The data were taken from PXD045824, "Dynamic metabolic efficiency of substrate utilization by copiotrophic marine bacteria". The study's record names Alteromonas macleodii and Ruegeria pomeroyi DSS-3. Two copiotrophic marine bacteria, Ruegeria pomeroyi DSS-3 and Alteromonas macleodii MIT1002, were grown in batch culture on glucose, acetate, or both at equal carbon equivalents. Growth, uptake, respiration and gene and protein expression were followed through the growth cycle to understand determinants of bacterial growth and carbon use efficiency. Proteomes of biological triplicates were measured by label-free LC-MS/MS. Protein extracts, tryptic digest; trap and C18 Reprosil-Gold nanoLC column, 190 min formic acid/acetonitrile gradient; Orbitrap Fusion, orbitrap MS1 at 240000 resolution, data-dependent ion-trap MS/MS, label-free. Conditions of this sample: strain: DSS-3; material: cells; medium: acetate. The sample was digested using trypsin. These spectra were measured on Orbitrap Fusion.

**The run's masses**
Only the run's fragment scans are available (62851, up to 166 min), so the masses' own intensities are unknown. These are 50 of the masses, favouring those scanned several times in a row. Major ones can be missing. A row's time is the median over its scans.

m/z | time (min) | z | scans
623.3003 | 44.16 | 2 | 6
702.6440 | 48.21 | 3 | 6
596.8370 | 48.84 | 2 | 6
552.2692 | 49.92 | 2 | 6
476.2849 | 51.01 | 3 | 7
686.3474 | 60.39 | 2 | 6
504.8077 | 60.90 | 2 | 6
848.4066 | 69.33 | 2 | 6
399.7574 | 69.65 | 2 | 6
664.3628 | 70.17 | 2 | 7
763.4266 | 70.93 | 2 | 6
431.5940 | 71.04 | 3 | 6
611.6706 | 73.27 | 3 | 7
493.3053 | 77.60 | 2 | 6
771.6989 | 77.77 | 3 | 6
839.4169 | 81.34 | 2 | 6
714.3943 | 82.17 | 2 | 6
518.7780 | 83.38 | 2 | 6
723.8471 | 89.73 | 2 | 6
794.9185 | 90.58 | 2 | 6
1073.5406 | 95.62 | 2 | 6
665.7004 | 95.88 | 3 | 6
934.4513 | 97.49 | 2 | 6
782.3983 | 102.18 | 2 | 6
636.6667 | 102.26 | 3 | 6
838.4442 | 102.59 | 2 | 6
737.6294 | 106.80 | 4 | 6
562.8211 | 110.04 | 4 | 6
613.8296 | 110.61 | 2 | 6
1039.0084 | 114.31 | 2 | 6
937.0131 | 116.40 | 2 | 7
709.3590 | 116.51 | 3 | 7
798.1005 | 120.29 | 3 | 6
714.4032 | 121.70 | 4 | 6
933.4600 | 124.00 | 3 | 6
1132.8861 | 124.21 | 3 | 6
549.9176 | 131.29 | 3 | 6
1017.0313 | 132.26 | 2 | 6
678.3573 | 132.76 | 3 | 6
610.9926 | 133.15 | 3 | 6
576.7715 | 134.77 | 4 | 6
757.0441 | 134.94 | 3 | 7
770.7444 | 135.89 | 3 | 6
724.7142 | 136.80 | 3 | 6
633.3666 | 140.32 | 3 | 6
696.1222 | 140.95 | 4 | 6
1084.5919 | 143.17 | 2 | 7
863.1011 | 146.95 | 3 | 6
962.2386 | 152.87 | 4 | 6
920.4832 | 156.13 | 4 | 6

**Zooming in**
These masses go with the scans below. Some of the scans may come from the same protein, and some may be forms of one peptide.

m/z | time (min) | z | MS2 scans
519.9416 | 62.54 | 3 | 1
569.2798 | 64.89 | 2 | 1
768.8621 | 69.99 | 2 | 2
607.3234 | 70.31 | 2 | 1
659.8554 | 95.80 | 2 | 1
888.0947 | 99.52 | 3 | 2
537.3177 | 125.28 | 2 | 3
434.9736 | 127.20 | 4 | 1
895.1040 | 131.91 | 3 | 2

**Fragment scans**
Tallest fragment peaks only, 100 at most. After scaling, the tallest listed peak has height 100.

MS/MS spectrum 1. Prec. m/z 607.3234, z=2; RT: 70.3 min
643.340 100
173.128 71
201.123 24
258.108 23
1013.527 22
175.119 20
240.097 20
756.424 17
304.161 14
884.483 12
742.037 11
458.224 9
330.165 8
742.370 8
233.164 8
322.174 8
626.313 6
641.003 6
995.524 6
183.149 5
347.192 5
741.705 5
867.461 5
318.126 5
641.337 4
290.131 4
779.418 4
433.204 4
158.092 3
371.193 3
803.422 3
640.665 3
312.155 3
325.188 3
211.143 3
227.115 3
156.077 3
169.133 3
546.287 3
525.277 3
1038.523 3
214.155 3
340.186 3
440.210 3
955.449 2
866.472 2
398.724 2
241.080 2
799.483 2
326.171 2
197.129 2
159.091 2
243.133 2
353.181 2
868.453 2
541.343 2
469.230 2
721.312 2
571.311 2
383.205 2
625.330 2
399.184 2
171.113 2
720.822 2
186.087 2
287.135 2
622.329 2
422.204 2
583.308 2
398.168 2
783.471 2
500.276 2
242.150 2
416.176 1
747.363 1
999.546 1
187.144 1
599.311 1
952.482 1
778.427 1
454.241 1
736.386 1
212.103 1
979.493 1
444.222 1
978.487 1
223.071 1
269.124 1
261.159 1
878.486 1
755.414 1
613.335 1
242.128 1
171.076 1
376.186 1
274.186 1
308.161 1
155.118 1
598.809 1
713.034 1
Candidates:
  SIEQIPIEER 0.99
Source protein: Oligopeptide/dipeptide ABC transporter, ATP-binding protein (SPO1656, Q5LSW0)
Fragment matches:
158.092 → y1-NH3
173.128 → a2
175.119 → y1
183.149 → internal IP-CO
201.123 → b2
211.143 → internal IP
214.155 → internal QI-CO
240.097 → internal EQ-H2O
242.150 → internal QI
243.133 → internal IE
258.108 → internal EQ
287.135 → y2-NH3
304.161 → y2
312.155 → b3-H2O
322.174 → y5^2
330.165 → b3
340.186 → internal PIE
353.181 → internal IEQ-H2O
371.193 → internal IEQ
416.176 → y3-NH3
433.204 → y3
440.210 → b4-H2O
458.224 → b4
469.230 → internal PIEE
546.287 → y4
571.311 → b5
598.809 → precursor-NH3^2
599.311 → precursor-NH3^2 M+1
625.330 → y5-H2O
626.313 → y5-NH3
643.340 → y5
756.424 → y6
866.472 → y7-H2O
867.461 → y7-NH3
884.483 → y7
995.524 → y8-H2O
1013.527 → y8
Looks chimeric with: FIDESVAAGVAH (2+), giving y1 156.077, y2 227.115, b2 261.159, b3 376.186, y4 383.205, y5 454.241, y6 525.277, y10 955.449

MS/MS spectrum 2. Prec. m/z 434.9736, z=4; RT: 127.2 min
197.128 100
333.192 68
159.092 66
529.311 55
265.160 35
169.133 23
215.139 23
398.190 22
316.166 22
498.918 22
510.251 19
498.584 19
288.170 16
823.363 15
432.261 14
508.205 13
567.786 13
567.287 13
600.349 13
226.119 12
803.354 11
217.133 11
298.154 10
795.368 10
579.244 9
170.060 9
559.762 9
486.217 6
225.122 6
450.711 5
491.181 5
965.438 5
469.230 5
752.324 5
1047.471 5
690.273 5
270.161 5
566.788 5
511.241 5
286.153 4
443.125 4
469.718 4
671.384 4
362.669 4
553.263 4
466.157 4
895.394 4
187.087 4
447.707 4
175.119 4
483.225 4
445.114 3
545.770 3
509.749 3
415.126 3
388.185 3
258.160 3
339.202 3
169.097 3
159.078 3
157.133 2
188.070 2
Candidates: none found

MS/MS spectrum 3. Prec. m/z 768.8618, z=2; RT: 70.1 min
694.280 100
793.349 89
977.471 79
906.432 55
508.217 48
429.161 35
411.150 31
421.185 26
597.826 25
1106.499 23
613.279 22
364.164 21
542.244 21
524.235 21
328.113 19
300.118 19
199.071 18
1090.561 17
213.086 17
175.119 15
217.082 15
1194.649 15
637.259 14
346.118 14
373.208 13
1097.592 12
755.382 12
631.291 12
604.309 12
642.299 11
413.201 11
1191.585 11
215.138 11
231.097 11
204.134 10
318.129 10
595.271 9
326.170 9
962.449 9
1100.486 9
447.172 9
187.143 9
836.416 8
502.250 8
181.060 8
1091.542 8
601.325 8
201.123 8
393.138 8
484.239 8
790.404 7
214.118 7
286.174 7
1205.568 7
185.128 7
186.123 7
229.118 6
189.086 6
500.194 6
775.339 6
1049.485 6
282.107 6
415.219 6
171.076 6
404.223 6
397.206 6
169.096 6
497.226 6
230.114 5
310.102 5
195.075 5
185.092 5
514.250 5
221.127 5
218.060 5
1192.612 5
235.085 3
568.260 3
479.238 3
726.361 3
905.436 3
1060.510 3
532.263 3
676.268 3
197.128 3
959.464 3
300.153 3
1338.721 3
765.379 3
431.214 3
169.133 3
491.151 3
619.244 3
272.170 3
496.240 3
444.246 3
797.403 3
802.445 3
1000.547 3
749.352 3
Candidates:
  ESETLAIVGESGC[+57.0215]GK 0.99
Source protein: Oligopeptide/dipeptide ABC transporter, ATP-binding protein (SPO1656, Q5LSW0)
Fragment matches:
185.128 → internal LA
186.123 → y2-H2O
187.143 → internal TL-CO
189.086 → a2
197.128 → internal TL-H2O
199.071 → b2-H2O
204.134 → y2
213.086 → internal ET-H2O
215.138 → internal TL
217.082 → b2
218.060 → internal GC[+57.0215]
231.097 → internal ET
286.174 → internal TLA
318.129 → a3
328.113 → b3-H2O
364.164 → y3
415.219 → internal ETLA
421.185 → y4
429.161 → b4-H2O
431.214 → internal SETL
447.172 → b4
508.217 → y5
542.244 → b5-H2O
613.279 → b6-H2O
619.244 → y6-H2O
631.291 → b6
637.259 → y6
676.268 → y7-H2O
694.280 → y7
726.361 → b7-H2O
775.339 → y8-H2O
793.349 → y8
906.432 → y9
959.464 → y10-H2O
977.471 → y10
1090.561 → y11

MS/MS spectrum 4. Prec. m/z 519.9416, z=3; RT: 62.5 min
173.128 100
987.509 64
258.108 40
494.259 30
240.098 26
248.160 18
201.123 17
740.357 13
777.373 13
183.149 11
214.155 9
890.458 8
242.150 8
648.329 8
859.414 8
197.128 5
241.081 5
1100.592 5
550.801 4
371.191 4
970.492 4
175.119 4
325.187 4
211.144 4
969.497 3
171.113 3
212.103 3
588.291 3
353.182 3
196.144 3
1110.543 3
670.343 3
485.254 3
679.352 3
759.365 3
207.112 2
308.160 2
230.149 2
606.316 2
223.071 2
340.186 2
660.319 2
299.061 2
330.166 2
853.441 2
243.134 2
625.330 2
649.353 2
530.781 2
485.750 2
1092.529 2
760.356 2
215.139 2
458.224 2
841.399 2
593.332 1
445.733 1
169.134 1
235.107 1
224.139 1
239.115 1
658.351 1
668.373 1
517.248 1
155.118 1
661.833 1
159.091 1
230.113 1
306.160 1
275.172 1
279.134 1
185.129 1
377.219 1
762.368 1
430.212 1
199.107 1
Relative to scan 1, the neutral mass is about 344.17 Da heavier. Recurring here: scan 1's b2, b3 and b4. Shifted by that mass, divided by the ion's charge: scan 1's y2 to 648.329 (y5 here), y3 to 777.373 (y6 here), y4 to 890.458 (y7 here), y5 to 987.509 (y8 here), y5^2 to 494.259 (y8^2 here).
Candidates:
  SIEQIPIEERDTK 0.99
Source protein: Oligopeptide/dipeptide ABC transporter, ATP-binding protein (SPO1656, Q5LSW0)
Fragment matches:
173.128 → a2
183.149 → internal IP-CO
201.123 → b2
211.144 → internal IP
214.155 → internal QI-CO
215.139 → internal IE-CO
230.113 → internal EQ-CO
230.149 → y2-H2O
240.098 → internal EQ-H2O
242.150 → internal QI
243.134 → internal IE
248.160 → y2
258.108 → internal EQ
330.166 → b3
340.186 → internal PIE
353.182 → internal IEQ-H2O
371.191 → internal IEQ
445.733 → y7^2
458.224 → b4
485.254 → y8-H2O^2
485.750 → y8-NH3^2
494.259 → y8^2
550.801 → y9^2
606.316 → y10-NH3^2
625.330 → internal PIEER
648.329 → y5
670.343 → y11-H2O^2
679.352 → y11^2
740.357 → internal PIEERD
759.365 → y6-H2O
777.373 → y6
890.458 → y7
969.497 → y8-H2O
970.492 → y8-NH3
987.509 → y8
1100.592 → y9

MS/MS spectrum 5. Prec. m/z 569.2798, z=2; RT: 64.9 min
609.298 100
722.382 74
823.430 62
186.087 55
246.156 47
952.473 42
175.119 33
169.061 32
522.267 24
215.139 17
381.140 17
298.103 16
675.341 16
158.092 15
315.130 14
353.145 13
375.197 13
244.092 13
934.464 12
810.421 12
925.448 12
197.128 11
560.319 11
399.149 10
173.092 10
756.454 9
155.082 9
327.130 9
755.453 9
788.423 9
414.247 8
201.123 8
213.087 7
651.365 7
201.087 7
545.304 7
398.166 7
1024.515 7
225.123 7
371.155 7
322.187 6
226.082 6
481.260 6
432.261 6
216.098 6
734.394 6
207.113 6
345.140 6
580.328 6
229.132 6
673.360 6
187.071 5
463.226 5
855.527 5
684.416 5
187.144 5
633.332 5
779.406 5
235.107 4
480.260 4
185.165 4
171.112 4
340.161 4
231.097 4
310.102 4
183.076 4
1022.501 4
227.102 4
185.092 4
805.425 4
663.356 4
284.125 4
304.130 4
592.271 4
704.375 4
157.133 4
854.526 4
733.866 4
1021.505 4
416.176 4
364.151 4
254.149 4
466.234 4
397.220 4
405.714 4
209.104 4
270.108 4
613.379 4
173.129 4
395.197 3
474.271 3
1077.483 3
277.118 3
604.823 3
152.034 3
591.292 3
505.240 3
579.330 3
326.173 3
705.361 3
Candidates:
  ANETLSFEAR 0.99
Source protein: Oligopeptide/dipeptide ABC transporter, ATP-binding protein (SPO1656, Q5LSW0)
Fragment matches:
158.092 → a2
169.061 → b2-NH3
173.092 → internal EA-CO
173.129 → internal LS-CO
175.119 → y1
183.076 → internal EA-H2O
186.087 → b2
187.144 → internal TL-CO
197.128 → internal TL-H2O
201.087 → internal EA
201.123 → internal LS
207.113 → internal SF-CO
213.087 → internal ET-H2O
215.139 → internal TL
216.098 → internal NE-CO
226.082 → internal NE-H2O
229.132 → y2-NH3
231.097 → internal ET
235.107 → internal SF
244.092 → internal NE
246.156 → y2
277.118 → internal FE
298.103 → b3-NH3
315.130 → b3
327.130 → internal NET-H2O
345.140 → internal NET
364.151 → internal SFE
375.197 → y3
398.166 → b4-H2O
399.149 → b4-NH3
416.176 → b4
505.240 → y4-NH3
522.267 → y4
591.292 → y5-H2O
592.271 → y5-NH3
609.298 → y5
704.375 → y6-H2O
705.361 → y6-NH3
722.382 → y6
805.425 → y7-H2O
823.430 → y7
934.464 → y8-H2O
952.473 → y8

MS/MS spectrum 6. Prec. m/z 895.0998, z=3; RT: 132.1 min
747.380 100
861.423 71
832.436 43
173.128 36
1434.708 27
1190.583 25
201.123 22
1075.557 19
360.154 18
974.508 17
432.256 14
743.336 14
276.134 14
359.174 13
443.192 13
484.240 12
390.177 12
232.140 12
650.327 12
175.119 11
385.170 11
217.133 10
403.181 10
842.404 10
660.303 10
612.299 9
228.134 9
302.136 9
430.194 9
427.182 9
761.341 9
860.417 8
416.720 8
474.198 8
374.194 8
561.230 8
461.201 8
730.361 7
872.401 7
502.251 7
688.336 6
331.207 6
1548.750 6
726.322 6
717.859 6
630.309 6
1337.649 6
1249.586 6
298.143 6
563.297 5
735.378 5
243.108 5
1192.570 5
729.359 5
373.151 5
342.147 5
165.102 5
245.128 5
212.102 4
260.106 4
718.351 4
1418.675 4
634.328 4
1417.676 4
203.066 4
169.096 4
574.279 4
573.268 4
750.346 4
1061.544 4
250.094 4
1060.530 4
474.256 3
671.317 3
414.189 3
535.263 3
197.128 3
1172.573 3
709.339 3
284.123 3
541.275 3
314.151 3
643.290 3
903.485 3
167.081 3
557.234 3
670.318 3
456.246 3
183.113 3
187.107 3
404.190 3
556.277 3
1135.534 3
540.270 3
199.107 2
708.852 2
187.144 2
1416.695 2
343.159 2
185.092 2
Candidates:
  TVSDVQMVFQNPFDTLNPSMTVGR 0.99
Source protein: Oligopeptide/dipeptide ABC transporter, ATP-binding protein (SPO1656, Q5LSW0)
Fragment matches:
167.081 → internal PS-H2O
169.096 → internal VS-H2O
173.128 → a2
175.119 → y1
183.113 → b2-H2O
185.092 → internal PS
187.107 → internal VS
201.123 → b2
203.066 → internal SD
212.102 → internal NP
217.133 → internal PF-CO
228.134 → internal VQ
232.140 → y2
243.108 → internal QN
245.128 → internal PF
260.106 → internal QM
276.134 → internal FQ
284.123 → internal VSD-H2O
302.136 → internal VSD
331.207 → y3
343.159 → internal DVQ
359.174 → internal VQM
360.154 → internal PFD
374.194 → y7^2
385.170 → b4-H2O
390.177 → internal FQN
403.181 → b4
430.194 → internal SDVQ
432.256 → y4
461.201 → internal PFDT
474.198 → internal DVQM
474.256 → a5
484.240 → b5-H2O
502.251 → b5
563.297 → y5
573.268 → internal PSMTVG
612.299 → b6-H2O
630.309 → b6
650.327 → y6
708.852 → y13-H2O^2
709.339 → y13-NH3^2
717.859 → y13^2
730.361 → y7-NH3
743.336 → b7-H2O
747.380 → y7
761.341 → b7
842.404 → b8-H2O
860.417 → b8
861.423 → y8
974.508 → y9
1075.557 → y10
1135.534 → b10
1172.573 → y11-H2O
1190.583 → y11
1249.586 → b11
1337.649 → y12
1416.695 → y13-H2O
1417.676 → y13-NH3
1418.675 → y13-NH3 M+1
1434.708 → y13
1548.750 → y14

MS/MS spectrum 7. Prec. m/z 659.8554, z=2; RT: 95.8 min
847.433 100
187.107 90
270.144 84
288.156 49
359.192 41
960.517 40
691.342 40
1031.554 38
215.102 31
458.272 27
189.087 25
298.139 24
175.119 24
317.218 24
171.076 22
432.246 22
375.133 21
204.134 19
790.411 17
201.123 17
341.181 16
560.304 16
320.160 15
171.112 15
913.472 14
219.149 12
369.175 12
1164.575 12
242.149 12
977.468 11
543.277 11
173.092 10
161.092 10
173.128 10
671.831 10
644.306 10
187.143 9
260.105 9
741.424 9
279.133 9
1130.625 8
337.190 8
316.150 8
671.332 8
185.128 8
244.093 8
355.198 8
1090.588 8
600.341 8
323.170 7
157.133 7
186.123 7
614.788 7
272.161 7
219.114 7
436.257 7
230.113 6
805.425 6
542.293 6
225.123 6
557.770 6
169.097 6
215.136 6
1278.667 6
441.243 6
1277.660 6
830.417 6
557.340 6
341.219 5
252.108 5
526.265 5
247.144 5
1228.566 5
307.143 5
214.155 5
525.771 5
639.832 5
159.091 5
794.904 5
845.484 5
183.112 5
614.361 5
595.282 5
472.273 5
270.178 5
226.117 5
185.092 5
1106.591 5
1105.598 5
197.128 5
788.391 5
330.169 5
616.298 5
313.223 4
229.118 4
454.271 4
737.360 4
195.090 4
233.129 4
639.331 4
Candidates:
  STVALGVMQDLGK 0.99
Source protein: Oligopeptide/dipeptide ABC transporter, ATP-binding protein (SPO1656, Q5LSW0)
Fragment matches:
157.133 → internal AL-CO
161.092 → a2
171.076 → b2-H2O
171.112 → internal VA
173.128 → internal TV-CO
183.112 → internal TV-H2O
185.128 → internal AL
186.123 → y2-H2O
187.107 → y2-NH3
189.087 → b2
201.123 → internal TV
204.134 → y2
229.118 → internal DL
242.149 → internal ALG
244.093 → internal QD
260.105 → internal MQ
270.144 → b3-H2O
270.178 → internal LGV
272.161 → internal TVA
288.156 → b3
317.218 → y3
341.181 → b4-H2O
341.219 → internal VALG
359.192 → b4
375.133 → internal MQD
432.246 → y4
472.273 → b5
542.293 → y5-H2O
543.277 → y5-NH3
560.304 → y5
691.342 → y6
790.411 → y7
847.433 → y8
960.517 → y9
1031.554 → y10
1130.625 → y11

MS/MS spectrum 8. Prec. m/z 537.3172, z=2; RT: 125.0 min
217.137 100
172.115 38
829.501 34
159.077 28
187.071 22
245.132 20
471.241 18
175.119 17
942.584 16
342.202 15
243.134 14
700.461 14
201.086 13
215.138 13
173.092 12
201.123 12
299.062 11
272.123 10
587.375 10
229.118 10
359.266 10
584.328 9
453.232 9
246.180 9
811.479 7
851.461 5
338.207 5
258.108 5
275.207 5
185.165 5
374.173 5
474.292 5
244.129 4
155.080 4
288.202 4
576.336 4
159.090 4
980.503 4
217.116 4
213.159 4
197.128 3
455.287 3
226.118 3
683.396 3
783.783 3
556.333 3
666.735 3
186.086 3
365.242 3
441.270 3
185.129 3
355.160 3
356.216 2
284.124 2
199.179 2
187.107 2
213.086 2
Candidates:
  MLELLDLVK 0.99
Source protein: Oligopeptide/dipeptide ABC transporter, ATP-binding protein (SPO1656, Q5LSW0)
Fragment matches:
217.137 → a2
245.132 → b2
246.180 → y2
338.207 → internal LEL-H2O
342.202 → internal LLD
356.216 → internal LEL
359.266 → y3
374.173 → b3
441.270 → internal LDLV
455.287 → internal LLDL
471.241 → internal ELLD
474.292 → y4
587.375 → y5
700.461 → y6
829.501 → y7
942.584 → y8

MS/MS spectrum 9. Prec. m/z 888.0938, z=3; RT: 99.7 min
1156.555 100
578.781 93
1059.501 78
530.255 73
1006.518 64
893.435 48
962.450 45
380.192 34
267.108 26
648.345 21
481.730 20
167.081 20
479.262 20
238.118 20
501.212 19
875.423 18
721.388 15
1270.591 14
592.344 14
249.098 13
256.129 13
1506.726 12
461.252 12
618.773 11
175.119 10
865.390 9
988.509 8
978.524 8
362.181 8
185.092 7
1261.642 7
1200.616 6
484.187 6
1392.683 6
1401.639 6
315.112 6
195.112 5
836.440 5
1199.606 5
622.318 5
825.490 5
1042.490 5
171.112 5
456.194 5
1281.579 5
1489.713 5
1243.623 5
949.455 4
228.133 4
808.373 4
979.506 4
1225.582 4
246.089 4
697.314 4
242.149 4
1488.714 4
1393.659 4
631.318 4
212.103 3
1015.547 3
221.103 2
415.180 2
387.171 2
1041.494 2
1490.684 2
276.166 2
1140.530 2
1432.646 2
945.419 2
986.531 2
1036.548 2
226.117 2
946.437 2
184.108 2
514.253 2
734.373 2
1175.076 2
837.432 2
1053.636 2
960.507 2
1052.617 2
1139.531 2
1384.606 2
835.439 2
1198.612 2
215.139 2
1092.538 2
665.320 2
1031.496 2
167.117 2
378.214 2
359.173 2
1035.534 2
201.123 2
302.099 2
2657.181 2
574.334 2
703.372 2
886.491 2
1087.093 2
Candidates:
  EHIVLEGDIPSAMNPPPGC[+57.0215]PFQTR 0.99
Source protein: Oligopeptide/dipeptide ABC transporter, ATP-binding protein (SPO1656, Q5LSW0)
Fragment matches:
167.081 → internal PS-H2O
167.117 → internal PP-CO
175.119 → y1
184.108 → internal NP-CO
185.092 → internal PS
195.112 → internal PP
212.103 → internal NP
238.118 → internal PSA-H2O
246.089 → internal MN
249.098 → b2-H2O
256.129 → internal PSA
267.108 → b2
276.166 → y2
302.099 → internal EGD
315.112 → internal PGC[+57.0215]
362.181 → b3-H2O
380.192 → b3
387.171 → internal PSAM
415.180 → internal LEGD
461.252 → b4-H2O
479.262 → b4
481.730 → y8^2
501.212 → internal PSAMN
530.255 → y9^2
574.334 → b5-H2O
578.781 → y10^2
592.344 → b5
622.318 → b12-H2O^2
631.318 → b12^2
648.345 → y5
703.372 → b6-H2O
721.388 → b6
808.373 → y6
865.390 → y7
875.423 → b8-H2O
893.435 → b8
945.419 → y8-NH3
962.450 → y8
978.524 → a9
988.509 → b9-H2O
1006.518 → b9
1041.494 → y9-H2O
1059.501 → y9
1139.531 → y10-NH3
1140.530 → y10-NH3 M+1
1156.555 → y10
1243.623 → b12-H2O
1261.642 → b12
1270.591 → y11
1384.606 → y12-NH3
1392.683 → b13
1401.639 → y12
1488.714 → b14-H2O
1489.713 → b14-NH3
1506.726 → b14

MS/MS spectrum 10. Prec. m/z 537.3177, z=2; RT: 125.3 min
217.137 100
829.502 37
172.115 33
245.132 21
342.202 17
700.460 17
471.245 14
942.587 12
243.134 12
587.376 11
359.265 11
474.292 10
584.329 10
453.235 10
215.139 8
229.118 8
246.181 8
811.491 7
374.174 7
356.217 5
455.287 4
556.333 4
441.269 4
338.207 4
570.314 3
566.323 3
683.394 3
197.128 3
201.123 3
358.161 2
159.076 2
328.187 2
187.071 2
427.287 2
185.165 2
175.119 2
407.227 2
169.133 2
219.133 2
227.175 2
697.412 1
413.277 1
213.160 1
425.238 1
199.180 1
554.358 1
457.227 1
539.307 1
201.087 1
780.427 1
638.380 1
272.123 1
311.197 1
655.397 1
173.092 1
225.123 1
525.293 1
The same precursor as scan 8 and at about the same time. Shared peaks include that scan's b3, y2, y3, y4, y5, y6, y7 and y8.
Candidates:
  MLELLDLVK 0.99
Source protein: Oligopeptide/dipeptide ABC transporter, ATP-binding protein (SPO1656, Q5LSW0)
Fragment matches:
185.165 → internal LV-CO
199.180 → internal LL-CO
201.123 → internal LD-CO
213.160 → internal LV
215.139 → internal LE-CO
217.137 → a2
225.123 → internal LE-H2O
227.175 → internal LL
229.118 → internal LD
243.134 → internal LE
245.132 → b2
246.181 → y2
328.187 → internal DLV
338.207 → internal LEL-H2O
342.202 → internal LLD
356.217 → internal LEL
359.265 → y3
374.174 → b3
441.269 → internal LDLV
455.287 → internal LLDL
471.245 → internal ELLD
474.292 → y4
587.376 → y5
700.460 → y6
811.491 → y7-H2O
829.502 → y7
942.587 → y8

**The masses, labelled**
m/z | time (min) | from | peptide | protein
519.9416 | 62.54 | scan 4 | SIEQIPIEERDTK | Oligopeptide/dipeptide ABC transporter, ATP-binding protein (Q5LSW0)
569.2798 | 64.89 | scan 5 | ANETLSFEAR | Oligopeptide/dipeptide ABC transporter, ATP-binding protein (Q5LSW0)
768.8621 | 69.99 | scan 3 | ESETLAIVGESGC[+57.0215]GK | Oligopeptide/dipeptide ABC transporter, ATP-binding protein (Q5LSW0)
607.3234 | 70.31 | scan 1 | SIEQIPIEER | Oligopeptide/dipeptide ABC transporter, ATP-binding protein (Q5LSW0)
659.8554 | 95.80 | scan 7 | STVALGVMQDLGK | Oligopeptide/dipeptide ABC transporter, ATP-binding protein (Q5LSW0)
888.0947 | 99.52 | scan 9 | EHIVLEGDIPSAMNPPPGC[+57.0215]PFQTR | Oligopeptide/dipeptide ABC transporter, ATP-binding protein (Q5LSW0)
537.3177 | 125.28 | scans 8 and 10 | MLELLDLVK | Oligopeptide/dipeptide ABC transporter, ATP-binding protein (Q5LSW0)
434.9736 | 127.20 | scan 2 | no label | -
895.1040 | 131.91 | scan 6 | TVSDVQMVFQNPFDTLNPSMTVGR | Oligopeptide/dipeptide ABC transporter, ATP-binding protein (Q5LSW0)

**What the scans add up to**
- Scans 1, 3, 4, 5, 6, 7, 8, 9 and 10: 8 peptides of Oligopeptide/dipeptide ABC transporter, ATP-binding protein (SPO1656, Q5LSW0). These scans cover residues 99-111, 427-451, 475-511, 533-541 and 667-690 of its 739 residues.